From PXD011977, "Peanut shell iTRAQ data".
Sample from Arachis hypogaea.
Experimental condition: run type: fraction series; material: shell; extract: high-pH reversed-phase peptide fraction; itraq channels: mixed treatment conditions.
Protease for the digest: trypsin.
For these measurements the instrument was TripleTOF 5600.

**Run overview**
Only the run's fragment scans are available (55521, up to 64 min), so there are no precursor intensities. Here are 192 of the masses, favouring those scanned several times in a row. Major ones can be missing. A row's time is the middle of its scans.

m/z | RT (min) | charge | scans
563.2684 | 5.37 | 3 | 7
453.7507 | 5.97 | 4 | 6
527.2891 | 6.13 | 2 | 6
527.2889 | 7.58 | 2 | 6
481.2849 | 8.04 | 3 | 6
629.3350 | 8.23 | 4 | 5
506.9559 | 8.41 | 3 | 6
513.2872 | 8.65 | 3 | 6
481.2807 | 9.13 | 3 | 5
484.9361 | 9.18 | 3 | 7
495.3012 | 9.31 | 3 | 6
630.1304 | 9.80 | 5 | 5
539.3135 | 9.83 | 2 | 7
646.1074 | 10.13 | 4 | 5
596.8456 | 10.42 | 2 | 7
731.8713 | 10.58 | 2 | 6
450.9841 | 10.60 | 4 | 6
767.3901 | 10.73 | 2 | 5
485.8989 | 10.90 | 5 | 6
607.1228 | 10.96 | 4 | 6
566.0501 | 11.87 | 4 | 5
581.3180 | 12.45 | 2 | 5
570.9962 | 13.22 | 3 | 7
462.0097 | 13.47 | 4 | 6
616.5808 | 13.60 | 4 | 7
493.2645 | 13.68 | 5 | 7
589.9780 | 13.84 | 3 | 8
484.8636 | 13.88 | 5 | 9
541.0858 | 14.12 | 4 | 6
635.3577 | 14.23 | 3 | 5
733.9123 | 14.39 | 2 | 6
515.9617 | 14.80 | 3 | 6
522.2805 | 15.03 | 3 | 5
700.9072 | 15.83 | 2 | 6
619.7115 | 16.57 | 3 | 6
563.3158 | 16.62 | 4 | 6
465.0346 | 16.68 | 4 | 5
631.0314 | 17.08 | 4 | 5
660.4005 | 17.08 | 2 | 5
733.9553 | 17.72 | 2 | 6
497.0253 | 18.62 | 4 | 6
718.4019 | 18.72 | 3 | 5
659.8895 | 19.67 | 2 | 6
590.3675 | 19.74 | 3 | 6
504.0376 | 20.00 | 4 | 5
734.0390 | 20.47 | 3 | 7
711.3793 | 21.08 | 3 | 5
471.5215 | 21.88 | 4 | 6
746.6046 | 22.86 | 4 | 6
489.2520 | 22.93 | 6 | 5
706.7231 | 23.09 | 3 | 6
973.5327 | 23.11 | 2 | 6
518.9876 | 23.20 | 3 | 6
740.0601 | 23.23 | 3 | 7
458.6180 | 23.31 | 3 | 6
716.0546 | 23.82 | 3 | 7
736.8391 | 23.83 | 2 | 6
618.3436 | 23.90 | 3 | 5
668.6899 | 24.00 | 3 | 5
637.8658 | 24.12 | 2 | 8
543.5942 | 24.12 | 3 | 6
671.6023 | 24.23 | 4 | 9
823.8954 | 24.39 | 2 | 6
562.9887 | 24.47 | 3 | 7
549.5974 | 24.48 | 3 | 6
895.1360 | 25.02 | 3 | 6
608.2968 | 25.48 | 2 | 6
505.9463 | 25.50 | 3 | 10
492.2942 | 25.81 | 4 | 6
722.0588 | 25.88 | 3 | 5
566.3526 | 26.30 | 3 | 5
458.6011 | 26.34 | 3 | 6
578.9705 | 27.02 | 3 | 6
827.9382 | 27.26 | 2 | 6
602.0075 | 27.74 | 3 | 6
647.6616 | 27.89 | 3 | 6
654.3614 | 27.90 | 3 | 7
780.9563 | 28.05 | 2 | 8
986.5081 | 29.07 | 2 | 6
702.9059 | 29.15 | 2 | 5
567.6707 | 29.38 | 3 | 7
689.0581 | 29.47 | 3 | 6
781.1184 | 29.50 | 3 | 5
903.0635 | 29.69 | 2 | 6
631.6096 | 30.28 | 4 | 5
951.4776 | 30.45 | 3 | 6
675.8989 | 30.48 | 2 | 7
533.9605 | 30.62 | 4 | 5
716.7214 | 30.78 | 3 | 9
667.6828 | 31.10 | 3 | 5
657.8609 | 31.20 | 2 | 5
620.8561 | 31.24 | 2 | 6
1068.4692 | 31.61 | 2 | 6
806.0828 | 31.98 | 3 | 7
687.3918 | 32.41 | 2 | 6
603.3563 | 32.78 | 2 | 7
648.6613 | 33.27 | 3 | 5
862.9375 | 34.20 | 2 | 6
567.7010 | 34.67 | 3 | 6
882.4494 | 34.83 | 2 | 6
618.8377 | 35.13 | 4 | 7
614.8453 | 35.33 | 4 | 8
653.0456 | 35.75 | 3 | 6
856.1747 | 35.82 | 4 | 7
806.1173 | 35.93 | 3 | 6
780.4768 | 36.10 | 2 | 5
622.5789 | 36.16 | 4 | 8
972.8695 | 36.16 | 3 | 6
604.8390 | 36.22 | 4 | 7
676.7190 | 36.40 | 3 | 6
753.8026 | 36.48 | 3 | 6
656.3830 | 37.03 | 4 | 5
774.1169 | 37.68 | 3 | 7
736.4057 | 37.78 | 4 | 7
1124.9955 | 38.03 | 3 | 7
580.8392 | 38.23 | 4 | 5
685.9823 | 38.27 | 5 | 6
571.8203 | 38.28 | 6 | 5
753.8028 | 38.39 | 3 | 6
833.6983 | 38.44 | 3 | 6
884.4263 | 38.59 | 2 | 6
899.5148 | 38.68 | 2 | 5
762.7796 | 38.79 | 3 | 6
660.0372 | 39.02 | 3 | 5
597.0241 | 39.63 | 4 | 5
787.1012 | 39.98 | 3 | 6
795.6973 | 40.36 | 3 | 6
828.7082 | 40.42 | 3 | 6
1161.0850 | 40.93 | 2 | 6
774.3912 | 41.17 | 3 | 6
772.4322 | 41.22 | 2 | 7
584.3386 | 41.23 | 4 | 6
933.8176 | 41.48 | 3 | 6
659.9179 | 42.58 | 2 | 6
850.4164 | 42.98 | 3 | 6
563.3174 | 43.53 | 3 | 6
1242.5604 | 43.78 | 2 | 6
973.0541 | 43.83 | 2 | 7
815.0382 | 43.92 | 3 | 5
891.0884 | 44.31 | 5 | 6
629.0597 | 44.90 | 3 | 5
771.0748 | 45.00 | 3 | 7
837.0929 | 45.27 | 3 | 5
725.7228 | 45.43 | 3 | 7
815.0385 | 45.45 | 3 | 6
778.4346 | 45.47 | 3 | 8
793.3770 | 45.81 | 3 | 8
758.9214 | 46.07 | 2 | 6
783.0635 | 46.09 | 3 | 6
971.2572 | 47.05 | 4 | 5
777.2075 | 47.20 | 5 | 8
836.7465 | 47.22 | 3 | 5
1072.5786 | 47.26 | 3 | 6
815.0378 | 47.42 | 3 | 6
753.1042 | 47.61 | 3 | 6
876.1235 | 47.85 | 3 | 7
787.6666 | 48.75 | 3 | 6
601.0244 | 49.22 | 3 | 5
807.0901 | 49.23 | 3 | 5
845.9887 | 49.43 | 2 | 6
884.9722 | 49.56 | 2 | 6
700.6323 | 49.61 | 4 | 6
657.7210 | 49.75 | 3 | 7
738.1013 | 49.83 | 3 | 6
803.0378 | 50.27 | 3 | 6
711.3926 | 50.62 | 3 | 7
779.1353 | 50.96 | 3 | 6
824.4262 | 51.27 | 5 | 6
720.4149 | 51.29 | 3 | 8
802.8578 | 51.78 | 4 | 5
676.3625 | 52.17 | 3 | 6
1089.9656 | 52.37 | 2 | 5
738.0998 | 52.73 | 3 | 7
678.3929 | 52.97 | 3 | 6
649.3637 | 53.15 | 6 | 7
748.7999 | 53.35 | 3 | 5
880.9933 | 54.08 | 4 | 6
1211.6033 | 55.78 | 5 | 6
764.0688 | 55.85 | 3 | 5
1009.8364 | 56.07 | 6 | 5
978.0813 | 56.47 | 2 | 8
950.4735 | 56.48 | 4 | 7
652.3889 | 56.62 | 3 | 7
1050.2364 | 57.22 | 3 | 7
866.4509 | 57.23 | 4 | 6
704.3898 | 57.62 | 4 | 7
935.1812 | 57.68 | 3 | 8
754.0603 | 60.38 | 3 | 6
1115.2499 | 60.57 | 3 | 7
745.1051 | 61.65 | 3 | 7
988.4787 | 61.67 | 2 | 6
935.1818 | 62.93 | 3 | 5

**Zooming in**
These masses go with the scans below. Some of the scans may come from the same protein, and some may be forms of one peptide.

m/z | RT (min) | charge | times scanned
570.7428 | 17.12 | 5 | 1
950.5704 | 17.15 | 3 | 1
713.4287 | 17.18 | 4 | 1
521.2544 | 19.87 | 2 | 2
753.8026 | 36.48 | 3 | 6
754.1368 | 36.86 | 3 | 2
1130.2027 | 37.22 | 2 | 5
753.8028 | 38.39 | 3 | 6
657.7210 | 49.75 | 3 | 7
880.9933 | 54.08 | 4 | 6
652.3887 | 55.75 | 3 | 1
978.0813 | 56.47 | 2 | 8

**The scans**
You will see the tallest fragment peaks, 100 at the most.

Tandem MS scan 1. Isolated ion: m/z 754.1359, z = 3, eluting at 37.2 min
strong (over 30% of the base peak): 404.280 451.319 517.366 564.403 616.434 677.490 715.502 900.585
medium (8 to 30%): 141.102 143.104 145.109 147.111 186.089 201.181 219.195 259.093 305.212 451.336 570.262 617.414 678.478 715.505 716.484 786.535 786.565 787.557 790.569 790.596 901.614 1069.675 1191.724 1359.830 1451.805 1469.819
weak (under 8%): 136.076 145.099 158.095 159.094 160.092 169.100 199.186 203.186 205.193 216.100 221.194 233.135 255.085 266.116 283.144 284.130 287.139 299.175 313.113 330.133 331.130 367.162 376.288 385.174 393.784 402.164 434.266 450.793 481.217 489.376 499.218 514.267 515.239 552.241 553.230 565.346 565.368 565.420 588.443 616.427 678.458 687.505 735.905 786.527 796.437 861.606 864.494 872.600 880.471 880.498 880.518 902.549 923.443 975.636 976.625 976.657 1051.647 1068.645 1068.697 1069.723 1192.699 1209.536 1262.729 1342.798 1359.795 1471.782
ID: [+304.2054]-VLVVANPANTN[+0.9840]ALILK[+304.2054] selected as M+1
Assignment confidence: 90%
Alternatives: none in contention
What each peak is: y(1) at 451.319; y(2) at 564.403; y(3) at 677.490; y(4) at 790.569; y(5) at 861.606; y(6) at 976.625; y(8) at 1191.724; y(10) at 1359.830; b(1) at 404.280; b(2) at 517.366; b(3) at 616.434; b(4) at 715.502; b(5) at 786.535; b(6) at 900.585; b(12) at 1469.819; y(10)-NH3 at 1342.798; b(8)-NH3 at 1051.647; b(12)-H2O at 1451.805; a(1) at 376.288; a(2) at 489.376; a(3) at 588.443; a(4) at 687.505; int(AN) at 186.089; int(NT) at 216.100; int(ANTN[+0.9840]) at 402.164; int(PANTN[+0.9840]) at 499.218; tag ion at 305.212

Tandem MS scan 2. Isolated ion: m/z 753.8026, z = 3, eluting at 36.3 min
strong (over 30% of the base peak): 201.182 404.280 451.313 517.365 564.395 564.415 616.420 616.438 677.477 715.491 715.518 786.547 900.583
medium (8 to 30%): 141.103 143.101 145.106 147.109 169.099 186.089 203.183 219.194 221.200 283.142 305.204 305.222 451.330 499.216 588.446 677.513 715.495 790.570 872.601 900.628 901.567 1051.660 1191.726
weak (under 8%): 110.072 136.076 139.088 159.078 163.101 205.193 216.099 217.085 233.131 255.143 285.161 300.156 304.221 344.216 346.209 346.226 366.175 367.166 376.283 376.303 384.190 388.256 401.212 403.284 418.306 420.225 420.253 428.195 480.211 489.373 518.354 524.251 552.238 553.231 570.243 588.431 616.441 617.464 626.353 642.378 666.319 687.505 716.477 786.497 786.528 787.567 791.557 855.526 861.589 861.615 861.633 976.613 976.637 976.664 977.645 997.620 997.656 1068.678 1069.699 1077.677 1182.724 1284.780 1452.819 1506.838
ID: [+304.2054]-VLVVANPANTN[+0.9840]ALILK[+304.2054]
Assignment confidence: 99%
Alternatives: none in contention
What each peak is: y(1) at 451.313; y(2) at 564.395; y(3) at 677.477; y(4) at 790.570; y(5) at 861.615; y(6) at 976.637; y(7) at 1077.677; y(8) at 1191.726; b(1) at 404.280; b(2) at 517.365; b(3) at 616.438; b(4) at 715.495; b(5) at 786.547; b(6) at 900.583; b(7) at 997.620; b(8) at 1068.678; b(9) at 1182.724; b(8)-NH3 at 1051.660; b(12)-NH3 at 1452.819; a(1) at 376.283; a(2) at 489.373; a(3) at 588.431; a(4) at 687.505; int(AN) at 186.089; int(NT) at 216.099; int(ANP) at 283.142; int(N[+0.9840]AL) at 300.156; int(PANT) at 384.190; int(PANTN[+0.9840]) at 499.216

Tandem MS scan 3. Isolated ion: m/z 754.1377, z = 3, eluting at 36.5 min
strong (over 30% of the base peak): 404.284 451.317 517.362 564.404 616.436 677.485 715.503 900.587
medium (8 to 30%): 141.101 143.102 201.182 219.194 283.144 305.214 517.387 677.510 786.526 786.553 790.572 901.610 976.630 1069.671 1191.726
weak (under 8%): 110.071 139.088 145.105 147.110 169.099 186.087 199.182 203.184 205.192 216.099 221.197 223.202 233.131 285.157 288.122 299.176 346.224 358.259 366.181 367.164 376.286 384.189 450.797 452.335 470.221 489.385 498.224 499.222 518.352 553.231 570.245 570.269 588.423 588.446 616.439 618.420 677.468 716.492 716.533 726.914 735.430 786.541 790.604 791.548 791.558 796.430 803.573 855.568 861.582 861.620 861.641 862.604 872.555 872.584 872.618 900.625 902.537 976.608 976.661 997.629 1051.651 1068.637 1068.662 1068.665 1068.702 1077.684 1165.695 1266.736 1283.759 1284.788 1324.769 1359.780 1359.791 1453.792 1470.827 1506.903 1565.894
ID: [+304.2054]-VLVVANPANTN[+0.9840]ALILK[+304.2054] selected as M+1
Assignment confidence: 90%
Alternatives: none in contention
What each peak is: y(1) at 451.317; y(2) at 564.404; y(3) at 677.485; y(4) at 790.572; y(5) at 861.620; y(6) at 976.630; y(7) at 1077.684; y(8) at 1191.726; y(10) at 1359.791; b(1) at 404.284; b(2) at 517.362; b(3) at 616.436; b(4) at 715.503; b(5) at 786.541; b(6) at 900.587; b(7) at 997.629; b(8) at 1068.665; b(10) at 1283.759; b(8)-NH3 at 1051.651; b(9)-NH3 at 1165.695; b(10)-NH3 at 1266.736; b(13)-NH3 at 1565.894; a(1) at 376.286; a(3) at 588.446; a(6) at 872.584; int(PA-CO) at 141.101; int(PA) at 169.099; int(AN) at 186.087; int(NT) at 216.099; int(VAN) at 285.157; int(PANT) at 384.189; tag ion at 305.214; b(8)+i at 1069.671

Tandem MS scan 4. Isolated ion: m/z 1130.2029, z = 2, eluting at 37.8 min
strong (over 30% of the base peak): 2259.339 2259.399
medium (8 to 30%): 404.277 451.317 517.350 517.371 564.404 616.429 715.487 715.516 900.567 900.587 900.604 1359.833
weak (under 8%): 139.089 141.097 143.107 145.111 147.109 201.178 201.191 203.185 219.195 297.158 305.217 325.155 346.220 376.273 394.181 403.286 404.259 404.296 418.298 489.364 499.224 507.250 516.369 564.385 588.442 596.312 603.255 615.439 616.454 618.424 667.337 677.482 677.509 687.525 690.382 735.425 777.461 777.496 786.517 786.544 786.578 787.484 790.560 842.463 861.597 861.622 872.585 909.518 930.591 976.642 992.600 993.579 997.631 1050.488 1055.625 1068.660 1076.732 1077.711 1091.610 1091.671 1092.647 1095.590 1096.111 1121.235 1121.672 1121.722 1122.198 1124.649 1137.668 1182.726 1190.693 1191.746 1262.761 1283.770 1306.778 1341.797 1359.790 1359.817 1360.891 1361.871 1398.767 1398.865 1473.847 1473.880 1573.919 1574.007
Same neutral mass as scan 2, at another charge. The peaks in common include scan 2's b(9), y(1), y(2), y(3), y(4), y(5), y(6) and y(8).
ID: [+304.2054]-VLVVANPANTN[+0.9840]ALILK[+304.2054]
Assignment confidence: 99%
Alternatives: none in contention
What each peak is: y(1) at 451.317; y(2) at 564.404; y(3) at 677.482; y(4) at 790.560; y(5) at 861.597; y(6) at 976.642; y(8) at 1191.746; y(9) at 1262.761; y(10) at 1359.817; y(11) at 1473.847; b(1) at 404.277; b(2) at 517.371; b(3) at 616.429; b(4) at 715.516; b(5) at 786.544; b(6) at 900.587; b(7) at 997.631; b(8) at 1068.660; b(9) at 1182.726; b(10) at 1283.770; b(11) at 1398.767; y(10)-H2O at 1341.797; a(2) at 489.364; a(3) at 588.442; a(6) at 872.585; prec-NH3²⁺ at 1121.672; prec at 2259.399

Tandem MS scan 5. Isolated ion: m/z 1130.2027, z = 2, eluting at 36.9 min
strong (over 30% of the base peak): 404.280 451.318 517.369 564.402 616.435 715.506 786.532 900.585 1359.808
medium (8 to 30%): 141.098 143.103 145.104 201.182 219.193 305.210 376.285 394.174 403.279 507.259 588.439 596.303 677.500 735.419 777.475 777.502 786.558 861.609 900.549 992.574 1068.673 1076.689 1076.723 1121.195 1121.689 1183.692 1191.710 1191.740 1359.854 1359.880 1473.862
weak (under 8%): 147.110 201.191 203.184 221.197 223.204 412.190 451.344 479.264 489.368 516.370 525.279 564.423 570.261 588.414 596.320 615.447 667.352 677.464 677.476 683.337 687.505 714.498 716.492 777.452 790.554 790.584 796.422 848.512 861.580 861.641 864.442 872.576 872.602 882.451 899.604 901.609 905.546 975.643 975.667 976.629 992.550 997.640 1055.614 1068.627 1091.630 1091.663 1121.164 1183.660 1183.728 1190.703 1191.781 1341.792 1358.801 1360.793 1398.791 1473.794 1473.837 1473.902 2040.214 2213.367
The same precursor as scan 4. A modification may sit on another residue here, which would move the fragments between the two sites. The peaks in common include scan 4's b(8), b(11), y(1), y(2), y(3), y(5), y(10) and y(11).
ID: [+304.2054]-VLVVANPAN[+0.9840]TNALILK[+304.2054]
Assignment confidence: 98%
Alternatives: none in contention
What each peak is: y(1) at 451.318; y(2) at 564.402; y(3) at 677.476; y(4) at 790.584; y(5) at 861.609; y(6) at 975.643; y(7) at 1076.689; y(8) at 1191.710; y(10) at 1359.808; y(11) at 1473.862; b(1) at 404.280; b(2) at 517.369; b(3) at 616.435; b(4) at 715.506; b(5) at 786.532; b(6) at 900.585; b(7) at 997.640; b(8) at 1068.673; b(9) at 1183.692; b(11) at 1398.791; y(10)-H2O at 1341.792; a(1) at 376.285; a(2) at 489.368; a(3) at 588.439; a(4) at 687.505; prec-H2O²⁺ at 1121.195; prec-NH3²⁺ at 1121.689

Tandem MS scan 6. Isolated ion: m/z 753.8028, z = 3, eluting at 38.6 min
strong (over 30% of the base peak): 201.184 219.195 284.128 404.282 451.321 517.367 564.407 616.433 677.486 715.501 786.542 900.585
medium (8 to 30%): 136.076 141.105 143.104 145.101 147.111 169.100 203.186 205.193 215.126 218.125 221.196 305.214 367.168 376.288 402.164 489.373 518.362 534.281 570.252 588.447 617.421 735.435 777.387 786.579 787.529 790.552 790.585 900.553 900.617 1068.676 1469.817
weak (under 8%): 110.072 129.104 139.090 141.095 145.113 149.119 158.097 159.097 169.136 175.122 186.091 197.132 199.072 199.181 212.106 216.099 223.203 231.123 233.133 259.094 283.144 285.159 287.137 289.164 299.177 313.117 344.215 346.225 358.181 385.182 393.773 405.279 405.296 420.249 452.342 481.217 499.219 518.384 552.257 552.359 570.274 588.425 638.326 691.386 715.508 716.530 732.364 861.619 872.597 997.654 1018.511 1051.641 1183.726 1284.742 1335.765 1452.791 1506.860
Same precursor as scan 2, but 2 min later. A modification may sit on another residue here, which would move the fragments between the two sites. Recurring here: that scan's b(5), b(6), b(8), y(1), y(2), y(3), y(4) and y(5).
ID: [+304.2054]-VLVVANPAN[+0.9840]TNALILK[+304.2054]
Assignment confidence: 65%
Alternatives: [+304.2054]-VLVVANPANTN[+0.9840]ALILK[+304.2054], 30%
The doubt is over which residue is modified.
What each peak is (first sequence): y(1) at 451.321; y(2) at 564.407; y(3) at 677.486; y(4) at 790.585; y(5) at 861.619; b(1) at 404.282; b(2) at 517.367; b(3) at 616.433; b(4) at 715.501; b(5) at 786.542; b(6) at 900.585; b(7) at 997.654; b(8) at 1068.676; b(10) at 1284.742; b(12) at 1469.817; b(8)-NH3 at 1051.641; b(12)-NH3 at 1452.791; a(1) at 376.288; a(2) at 489.373; a(3) at 588.447; int(NP) at 212.106; int(TN) at 216.099; int(TNA) at 287.137; int(AN[+0.9840]TN) at 402.164; int(PAN[+0.9840]TN) at 499.219; int(PAN[+0.9840]TNA) at 570.252; tag ion at 305.214

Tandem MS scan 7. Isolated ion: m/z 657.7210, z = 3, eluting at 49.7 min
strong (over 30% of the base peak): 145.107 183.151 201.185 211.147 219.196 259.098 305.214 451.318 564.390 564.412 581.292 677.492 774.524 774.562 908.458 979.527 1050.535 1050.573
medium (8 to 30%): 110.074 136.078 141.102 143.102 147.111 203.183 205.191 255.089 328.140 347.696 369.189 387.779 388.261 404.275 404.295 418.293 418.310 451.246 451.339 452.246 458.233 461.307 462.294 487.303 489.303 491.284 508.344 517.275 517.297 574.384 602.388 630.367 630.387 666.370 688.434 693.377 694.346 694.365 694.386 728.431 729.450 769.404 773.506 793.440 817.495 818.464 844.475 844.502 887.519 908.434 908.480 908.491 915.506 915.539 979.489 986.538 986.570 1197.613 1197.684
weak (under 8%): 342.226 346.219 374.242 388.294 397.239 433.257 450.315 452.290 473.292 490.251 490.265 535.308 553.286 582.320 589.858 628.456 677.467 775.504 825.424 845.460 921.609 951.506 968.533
ID: [+304.2054]-M[+15.9949]ELVDAAFPLLK[+304.2054]
Assignment confidence: 99%
Alternatives: none in contention
What each peak is: y(1) at 451.318; y(2) at 564.412; y(3) at 677.492; y(4) at 774.524; y(4)²⁺ at 387.779; y(5) at 921.609; y(5)²⁺ at 461.307; y(8)²⁺ at 589.858; b(1) at 452.246; b(2) at 581.292; b(3) at 694.365; b(4) at 793.440; b(5) at 908.480; b(6) at 979.489; b(7) at 1050.535; b(8) at 1197.613; y(9)-H2O²⁺ at 630.387; b(4)-CH4SO at 729.450; b(5)-CH4SO at 844.475; b(6)-CH4SO at 915.506; a(2) at 553.286; a(3) at 666.370; a(6) at 951.506; tag ion at 305.214

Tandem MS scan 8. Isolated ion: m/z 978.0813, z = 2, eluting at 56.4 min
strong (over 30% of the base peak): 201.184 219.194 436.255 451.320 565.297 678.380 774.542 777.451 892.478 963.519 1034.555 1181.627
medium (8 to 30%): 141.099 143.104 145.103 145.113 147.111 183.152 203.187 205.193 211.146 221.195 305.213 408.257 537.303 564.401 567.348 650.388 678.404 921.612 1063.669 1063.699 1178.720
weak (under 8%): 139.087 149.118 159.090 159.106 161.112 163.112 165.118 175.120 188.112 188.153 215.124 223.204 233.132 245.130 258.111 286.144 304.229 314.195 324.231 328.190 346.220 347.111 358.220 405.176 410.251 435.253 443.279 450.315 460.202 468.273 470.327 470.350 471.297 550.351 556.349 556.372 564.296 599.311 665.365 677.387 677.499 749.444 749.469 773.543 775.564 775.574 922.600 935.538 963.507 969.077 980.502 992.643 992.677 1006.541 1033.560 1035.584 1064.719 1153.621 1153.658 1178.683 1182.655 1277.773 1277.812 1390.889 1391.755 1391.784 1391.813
Compared with scan 7, the neutral mass is about 15.99 Da lighter. The peaks in common include that scan's y(1), y(2), y(3) and y(5). Moved by the same mass: that scan's b(1) to 436.255, b(2) to 565.297, b(3) to 678.380, b(4) to 777.451, b(5) to 892.478.
ID: [+304.2054]-MELVDAAFPLLK[+304.2054]
Assignment confidence: 99%
Alternatives: none in contention
What each peak is: y(1) at 451.320; y(2) at 564.401; y(3) at 677.499; y(4) at 774.542; y(5) at 921.612; y(6) at 992.643; y(7) at 1063.669; y(8) at 1178.720; y(9) at 1277.773; b(1) at 436.255; b(2) at 565.297; b(3) at 678.380; b(4) at 777.451; b(5) at 892.478; b(6) at 963.507; b(7) at 1034.555; b(8) at 1181.627; b(10) at 1391.755; a(1) at 408.257; a(2) at 537.303; a(3) at 650.388; a(8) at 1153.621; prec-H2O²⁺ at 969.077; int(PL-CO) at 183.152; int(PL) at 211.146; int(FP) at 245.130; int(DAA) at 258.111; int(PLL) at 324.231; int(LVD) at 328.190; int(DAAF) at 405.176; int(FPLL) at 471.297; tag ion at 305.213

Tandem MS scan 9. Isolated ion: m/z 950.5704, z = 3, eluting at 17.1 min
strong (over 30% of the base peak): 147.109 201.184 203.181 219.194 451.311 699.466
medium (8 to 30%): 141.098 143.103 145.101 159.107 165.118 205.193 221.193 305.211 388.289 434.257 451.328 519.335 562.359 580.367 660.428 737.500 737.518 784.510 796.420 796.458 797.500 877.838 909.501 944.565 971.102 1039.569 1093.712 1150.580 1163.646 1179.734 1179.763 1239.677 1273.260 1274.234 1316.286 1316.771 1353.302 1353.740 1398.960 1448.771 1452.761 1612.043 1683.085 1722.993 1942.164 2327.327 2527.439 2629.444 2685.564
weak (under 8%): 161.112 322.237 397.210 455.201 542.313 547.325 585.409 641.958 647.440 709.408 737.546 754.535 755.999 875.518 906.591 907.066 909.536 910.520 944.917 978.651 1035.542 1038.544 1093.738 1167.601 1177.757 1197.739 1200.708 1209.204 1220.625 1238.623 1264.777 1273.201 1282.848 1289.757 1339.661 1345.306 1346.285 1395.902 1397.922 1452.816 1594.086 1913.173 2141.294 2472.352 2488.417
ID: [+304.2054]-K[+304.2054]K[+304.2054]LDLTAEELSEEK[+304.2054]
Assignment confidence: 99%
Alternatives: none in contention
What each peak is: y(1) at 451.311; y(2) at 580.367; y(3) at 709.408; y(4) at 796.420; y(5) at 909.536; y(6) at 1038.544; y(7) at 1167.601; y(8) at 1238.623; y(10) at 1452.761; b(1) at 737.518; b(2)²⁺ at 585.409; b(3)²⁺ at 641.958; b(4) at 1397.922; b(4)²⁺ at 699.466; b(5)²⁺ at 755.999; b(6) at 1612.043; b(7) at 1683.085; b(9)²⁺ at 971.102; b(11) at 2141.294; y(2)-H2O at 562.359; y(7)-NH3 at 1150.580; y(8)-H2O at 1220.625; prec-H2O³⁺ at 944.565; tag ion at 305.211

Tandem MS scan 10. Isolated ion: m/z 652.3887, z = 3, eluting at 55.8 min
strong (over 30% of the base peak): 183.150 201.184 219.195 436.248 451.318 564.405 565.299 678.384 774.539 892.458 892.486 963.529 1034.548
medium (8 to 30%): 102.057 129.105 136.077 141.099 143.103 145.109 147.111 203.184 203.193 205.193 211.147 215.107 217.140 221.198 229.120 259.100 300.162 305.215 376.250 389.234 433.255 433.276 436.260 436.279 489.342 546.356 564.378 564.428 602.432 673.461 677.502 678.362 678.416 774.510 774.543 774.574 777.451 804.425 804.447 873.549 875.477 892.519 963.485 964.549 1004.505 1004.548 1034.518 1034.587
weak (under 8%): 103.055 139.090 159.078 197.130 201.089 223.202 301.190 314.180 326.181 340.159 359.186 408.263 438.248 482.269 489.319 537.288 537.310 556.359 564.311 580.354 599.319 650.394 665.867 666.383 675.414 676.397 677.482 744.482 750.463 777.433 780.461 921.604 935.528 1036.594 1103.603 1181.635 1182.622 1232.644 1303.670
Same neutral mass as scan 8, at another charge. The peaks in common include that scan's b(6), b(7), b(8), y(1), y(2), y(3), y(4) and y(5).
ID: [+304.2054]-MELVDAAFPLLK[+304.2054]
Assignment confidence: 99%
Alternatives: none in contention
What each peak is: y(1) at 451.318; y(2) at 564.405; y(3) at 677.482; y(4) at 774.539; y(5) at 921.604; b(1) at 436.248; b(2) at 565.299; b(3) at 678.384; b(4) at 777.451; b(5) at 892.486; b(6) at 963.529; b(7) at 1034.548; b(8) at 1181.635; a(1) at 408.263; a(2) at 537.310; a(3) at 650.394; imm E at 102.057; tag ion at 305.215

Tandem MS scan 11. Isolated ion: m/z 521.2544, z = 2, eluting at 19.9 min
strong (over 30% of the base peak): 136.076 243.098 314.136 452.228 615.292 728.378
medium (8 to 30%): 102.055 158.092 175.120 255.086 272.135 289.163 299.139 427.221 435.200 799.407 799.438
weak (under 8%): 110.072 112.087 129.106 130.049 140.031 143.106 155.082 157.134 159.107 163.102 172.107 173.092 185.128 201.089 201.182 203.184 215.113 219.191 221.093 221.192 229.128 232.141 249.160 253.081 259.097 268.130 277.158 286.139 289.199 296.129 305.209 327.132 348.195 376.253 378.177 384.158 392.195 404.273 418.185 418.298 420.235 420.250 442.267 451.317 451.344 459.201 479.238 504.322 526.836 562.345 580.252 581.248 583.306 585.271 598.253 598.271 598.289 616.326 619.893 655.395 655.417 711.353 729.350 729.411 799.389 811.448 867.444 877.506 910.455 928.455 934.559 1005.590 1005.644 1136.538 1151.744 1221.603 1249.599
ID: [+42.0106]-AEALYYGGR
Assignment confidence: 99%
Alternatives: none in contention
What each peak is: y(1) at 175.120; y(2) at 232.141; y(3) at 289.163; y(4) at 452.228; y(5) at 615.292; y(6) at 728.378; y(7) at 799.407; y(8) at 928.455; b(2) at 243.098; b(3) at 314.136; b(4) at 427.221; y(1)-NH3 at 158.092; y(2)-NH3 at 215.113; y(3)-NH3 at 272.135; y(4)-NH3 at 435.200; y(5)-NH3 at 598.271; y(6)-NH3 at 711.353; y(8)-H2O at 910.455; b(3)-H2O at 296.129; a(3) at 286.139; int(AL-CO) at 157.134; int(EA-CO) at 173.092; int(AL) at 185.128; int(EA) at 201.089; int(YG) at 221.093; int(LY-CO) at 249.160; int(LY) at 277.158; int(ALY) at 348.195; int(YYG) at 384.158; imm E at 102.055; imm R-NH3 at 112.087; imm Y at 136.076

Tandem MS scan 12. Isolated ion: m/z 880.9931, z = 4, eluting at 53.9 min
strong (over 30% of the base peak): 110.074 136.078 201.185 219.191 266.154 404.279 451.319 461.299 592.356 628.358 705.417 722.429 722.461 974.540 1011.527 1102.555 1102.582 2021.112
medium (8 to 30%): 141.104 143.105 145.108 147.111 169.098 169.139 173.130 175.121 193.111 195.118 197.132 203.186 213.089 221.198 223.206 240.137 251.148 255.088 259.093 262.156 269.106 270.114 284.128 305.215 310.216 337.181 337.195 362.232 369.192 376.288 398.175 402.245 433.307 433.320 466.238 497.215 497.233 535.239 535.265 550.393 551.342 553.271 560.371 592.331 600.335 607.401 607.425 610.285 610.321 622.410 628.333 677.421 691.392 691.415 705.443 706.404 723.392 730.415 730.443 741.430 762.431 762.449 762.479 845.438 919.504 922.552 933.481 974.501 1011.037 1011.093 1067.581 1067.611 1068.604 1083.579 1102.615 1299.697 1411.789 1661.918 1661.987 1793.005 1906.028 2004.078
ID: [+304.2054]-GVMLGPDQPVILHMLDIPPAAESLN[+0.9840]GVK[+304.2054]
Assignment confidence: 99%
Alternatives: none in contention
What each peak is: y(1) at 451.319; y(2) at 550.393; y(3) at 607.401; y(4) at 722.429; y(6) at 922.552; b(1) at 362.232; b(2) at 461.299; b(3) at 592.331; b(4) at 705.417; b(5) at 762.449; b(7) at 974.540; b(8) at 1102.582; b(11) at 1411.789; b(13) at 1661.918; b(14) at 1793.005; b(15) at 1906.028; b(16) at 2021.112; b(16)²⁺ at 1011.037; b(17)²⁺ at 1067.581; b(16)-NH3 at 2004.078; a(2) at 433.307; int(HMLD) at 497.215; int(PVILHM) at 691.392; imm H at 110.074

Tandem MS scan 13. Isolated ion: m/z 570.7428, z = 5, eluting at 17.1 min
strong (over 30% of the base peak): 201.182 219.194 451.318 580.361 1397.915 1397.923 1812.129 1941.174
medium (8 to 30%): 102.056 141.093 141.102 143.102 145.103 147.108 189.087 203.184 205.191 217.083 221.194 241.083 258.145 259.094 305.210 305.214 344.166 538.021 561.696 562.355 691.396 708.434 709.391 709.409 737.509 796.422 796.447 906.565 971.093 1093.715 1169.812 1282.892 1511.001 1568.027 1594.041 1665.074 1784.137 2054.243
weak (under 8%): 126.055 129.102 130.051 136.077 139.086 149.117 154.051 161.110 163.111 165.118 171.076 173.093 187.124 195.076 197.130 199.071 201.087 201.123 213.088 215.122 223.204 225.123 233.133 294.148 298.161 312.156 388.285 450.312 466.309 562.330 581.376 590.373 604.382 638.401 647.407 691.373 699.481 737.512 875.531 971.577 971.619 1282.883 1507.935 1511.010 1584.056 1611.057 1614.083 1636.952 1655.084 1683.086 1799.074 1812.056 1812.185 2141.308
Same neutral mass as scan 9, at another charge and at about the same time. Shared peaks include scan 9's b(1), b(4), b(7), b(9)²⁺, b(11), y(1), y(2) and y(3).
ID: [+304.2054]-K[+304.2054]K[+304.2054]LDLTAEELSEEK[+304.2054]
Assignment confidence: 99%
Alternatives: none in contention
What each peak is: y(1) at 451.318; y(2) at 580.361; y(3) at 709.409; y(4) at 796.447; b(1) at 737.512; b(2) at 1169.812; b(3) at 1282.892; b(4) at 1397.923; b(5) at 1511.010; b(6)³⁺ at 538.021; b(7) at 1683.086; b(7)³⁺ at 561.696; b(8) at 1812.129; b(8)²⁺ at 906.565; b(9) at 1941.174; b(9)²⁺ at 971.093; b(10) at 2054.243; b(11) at 2141.308; y(2)-H2O at 562.355; y(3)-H2O at 691.396; b(6)-H2O at 1594.041; b(7)-H2O at 1665.074; a(8) at 1784.137; int(TA) at 173.093; int(SE-CO) at 189.087; int(SE-H2O) at 199.071; int(AE) at 201.087; int(LS) at 201.123; int(SE) at 217.083; int(EE-H2O) at 241.083; int(EE) at 259.094; imm E at 102.056; tag ion at 305.214

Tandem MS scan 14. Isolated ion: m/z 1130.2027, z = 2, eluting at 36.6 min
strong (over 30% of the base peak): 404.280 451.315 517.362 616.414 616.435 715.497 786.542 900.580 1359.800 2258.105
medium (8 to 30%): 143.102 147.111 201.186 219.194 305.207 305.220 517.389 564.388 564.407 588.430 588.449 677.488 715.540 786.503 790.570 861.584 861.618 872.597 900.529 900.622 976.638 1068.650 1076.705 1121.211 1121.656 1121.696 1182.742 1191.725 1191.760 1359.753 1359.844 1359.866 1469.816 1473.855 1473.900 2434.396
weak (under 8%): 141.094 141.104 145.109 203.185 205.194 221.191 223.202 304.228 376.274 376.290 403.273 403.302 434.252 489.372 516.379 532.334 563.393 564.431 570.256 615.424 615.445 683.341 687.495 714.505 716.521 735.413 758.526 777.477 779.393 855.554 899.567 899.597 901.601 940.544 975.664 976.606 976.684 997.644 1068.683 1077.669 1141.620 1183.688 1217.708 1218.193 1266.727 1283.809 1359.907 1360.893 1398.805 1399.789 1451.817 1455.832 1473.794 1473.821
The same precursor as scan 5 and at about the same time. The peaks in common include scan 5's y(3), y(4), y(5), y(6), y(7), y(8), y(10) and y(11).
ID: [+304.2054]-VLVVANPAN[+0.9840]TNALILK[+304.2054]
Assignment confidence: 70%
Alternatives: [+304.2054]-VLVVANPANTN[+0.9840]ALILK[+304.2054], 25%
The doubt is over which residue is modified.
What each peak is (first sequence): y(1) at 451.315; y(2) at 564.407; y(3) at 677.488; y(4) at 790.570; y(5) at 861.618; y(6) at 975.664; y(7) at 1076.705; y(8) at 1191.725; y(10) at 1359.800; y(11) at 1473.855; b(1) at 404.280; b(2) at 517.362; b(3) at 616.435; b(4) at 715.497; b(5) at 786.542; b(6) at 900.580; b(7) at 997.644; b(8) at 1068.683; b(9) at 1183.688; b(11) at 1398.805; b(12) at 1469.816; y(11)-H2O at 1455.832; b(10)-H2O at 1266.727; b(12)-H2O at 1451.817; a(1) at 376.290; a(2) at 489.372; a(3) at 588.430; prec-H2O²⁺ at 1121.211; prec-NH3²⁺ at 1121.696; int(PAN[+0.9840]TNA) at 570.256

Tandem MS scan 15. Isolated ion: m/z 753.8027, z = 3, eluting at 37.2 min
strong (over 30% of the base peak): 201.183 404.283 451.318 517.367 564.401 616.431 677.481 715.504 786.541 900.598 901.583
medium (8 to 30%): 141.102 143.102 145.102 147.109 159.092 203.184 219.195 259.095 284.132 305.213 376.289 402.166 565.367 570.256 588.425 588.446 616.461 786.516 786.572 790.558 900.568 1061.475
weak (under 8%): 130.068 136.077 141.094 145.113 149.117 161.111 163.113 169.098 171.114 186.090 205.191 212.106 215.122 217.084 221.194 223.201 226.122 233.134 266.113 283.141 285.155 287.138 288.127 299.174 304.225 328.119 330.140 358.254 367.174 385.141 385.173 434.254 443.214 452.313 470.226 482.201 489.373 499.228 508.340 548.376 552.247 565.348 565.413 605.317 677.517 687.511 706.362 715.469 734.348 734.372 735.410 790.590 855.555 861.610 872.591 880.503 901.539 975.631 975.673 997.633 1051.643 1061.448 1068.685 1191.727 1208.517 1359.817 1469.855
Same precursor as scan 2. A modification may sit on another residue here, which would move the fragments between the two sites. The peaks in common include that scan's b(7), b(8), y(1), y(2), y(3), y(4), y(5) and y(8).
ID: [+304.2054]-VLVVANPAN[+0.9840]TNALILK[+304.2054]
Assignment confidence: 50%
Alternatives: [+304.2054]-VLVVANPANTN[+0.9840]ALILK[+304.2054], 45%
The doubt is over which residue is modified.
What each peak is (first sequence): y(1) at 451.318; y(2) at 564.401; y(3) at 677.481; y(4) at 790.558; y(5) at 861.610; y(8) at 1191.727; y(10) at 1359.817; b(1) at 404.283; b(2) at 517.367; b(3) at 616.431; b(4) at 715.504; b(5) at 786.541; b(6) at 900.568; b(7) at 997.633; b(8) at 1068.685; b(12) at 1469.855; b(8)-NH3 at 1051.643; a(1) at 376.289; a(2) at 489.373; a(3) at 588.446; a(4) at 687.511; a(6) at 872.591; int(PA-CO) at 141.102; int(PA) at 169.098; int(VA) at 171.114; int(N[+0.9840]T) at 217.084; int(ANP) at 283.141; int(VAN) at 285.155; int(TNA) at 287.138; int(NAL) at 299.174; int(PAN[+0.9840]T) at 385.173; int(AN[+0.9840]TN) at 402.166; int(PAN[+0.9840]TNA) at 570.256; tag ion at 305.213

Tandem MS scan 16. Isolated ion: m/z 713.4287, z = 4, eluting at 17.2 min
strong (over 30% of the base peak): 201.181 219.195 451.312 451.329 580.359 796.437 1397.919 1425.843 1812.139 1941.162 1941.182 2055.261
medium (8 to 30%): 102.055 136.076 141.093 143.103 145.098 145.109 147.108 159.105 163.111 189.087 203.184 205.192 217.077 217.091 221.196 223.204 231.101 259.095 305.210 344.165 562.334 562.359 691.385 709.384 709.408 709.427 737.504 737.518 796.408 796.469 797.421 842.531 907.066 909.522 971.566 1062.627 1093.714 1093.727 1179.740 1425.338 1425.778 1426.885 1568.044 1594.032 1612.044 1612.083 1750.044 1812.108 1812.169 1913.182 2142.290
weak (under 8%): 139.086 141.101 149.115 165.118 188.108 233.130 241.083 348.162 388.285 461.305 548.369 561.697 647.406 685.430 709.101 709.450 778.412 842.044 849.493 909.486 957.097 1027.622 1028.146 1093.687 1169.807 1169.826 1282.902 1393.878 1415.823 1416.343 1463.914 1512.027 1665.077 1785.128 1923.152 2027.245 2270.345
ID: [+304.2054]-K[+304.2054]K[+304.2054]LDLTAEELSEEK[+304.2054] selected as M+1
Assignment confidence: 99%
Alternatives: none in contention
What each peak is: y(1) at 451.312; y(2) at 580.359; y(3) at 709.408; y(4) at 796.437; y(5) at 909.522; b(1) at 737.518; b(2) at 1169.807; b(3) at 1282.902; b(4) at 1397.919; b(6) at 1612.044; b(7)²⁺ at 842.044; b(7)³⁺ at 561.697; b(8) at 1812.139; b(9) at 1941.182; b(10)²⁺ at 1027.622; b(10)³⁺ at 685.430; b(12) at 2270.345; y(2)-H2O at 562.359; y(3)-H2O at 691.385; y(4)-H2O at 778.412; b(6)-H2O at 1594.032; b(7)-H2O at 1665.077; b(9)-H2O at 1923.152; b(11)-NH3²⁺ at 1062.627; a(9) at 1913.182; imm E at 102.055

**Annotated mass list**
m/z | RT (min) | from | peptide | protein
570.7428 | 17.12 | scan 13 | [+304.2054]-K[+304.2054]K[+304.2054]LDLTAEELSEEK[+304.2054] | malate dehydrogenase (A0A444XPX7)
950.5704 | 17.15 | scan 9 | [+304.2054]-K[+304.2054]K[+304.2054]LDLTAEELSEEK[+304.2054] | malate dehydrogenase (A0A444XPX7)
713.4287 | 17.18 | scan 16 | [+304.2054]-K[+304.2054]K[+304.2054]LDLTAEELSEEK[+304.2054] selected as M+1 | malate dehydrogenase (A0A444XPX7)
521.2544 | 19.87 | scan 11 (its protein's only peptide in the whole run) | [+42.0106]-AEALYYGGR | Ahy_B10g105758 (or a close relative) (rests on one peptide)
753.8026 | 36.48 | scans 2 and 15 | [+304.2054]-VLVVANPANTN[+0.9840]ALILK[+304.2054] | malate dehydrogenase (A0A444XPX7)
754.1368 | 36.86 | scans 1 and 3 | [+304.2054]-VLVVANPANTN[+0.9840]ALILK[+304.2054] selected as M+1 | malate dehydrogenase (A0A444XPX7)
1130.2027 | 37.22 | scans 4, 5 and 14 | [+304.2054]-VLVVANPANTN[+0.9840]ALILK[+304.2054] | malate dehydrogenase (A0A444XPX7)
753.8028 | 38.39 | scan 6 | [+304.2054]-VLVVANPAN[+0.9840]TNALILK[+304.2054] (site uncertain) | malate dehydrogenase (A0A444XPX7)
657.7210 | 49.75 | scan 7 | [+304.2054]-M[+15.9949]ELVDAAFPLLK[+304.2054] | malate dehydrogenase (A0A444XPX7)
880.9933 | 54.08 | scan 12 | [+304.2054]-GVMLGPDQPVILHMLDIPPAAESLN[+0.9840]GVK[+304.2054] | a variant or close relative of malate dehydrogenase (A0A444XPX7)
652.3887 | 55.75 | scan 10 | [+304.2054]-MELVDAAFPLLK[+304.2054] | malate dehydrogenase (A0A444XPX7)
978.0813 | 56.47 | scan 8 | [+304.2054]-MELVDAAFPLLK[+304.2054] | malate dehydrogenase (A0A444XPX7)

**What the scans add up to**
- Scans 1, 2, 3, 4, 5, 6, 7, 8, 9, 10, 12, 13, 14, 15 and 16: 4 peptides of malate dehydrogenase (Ahy_B09g097821, A0A444XPX7) or of its close relatives.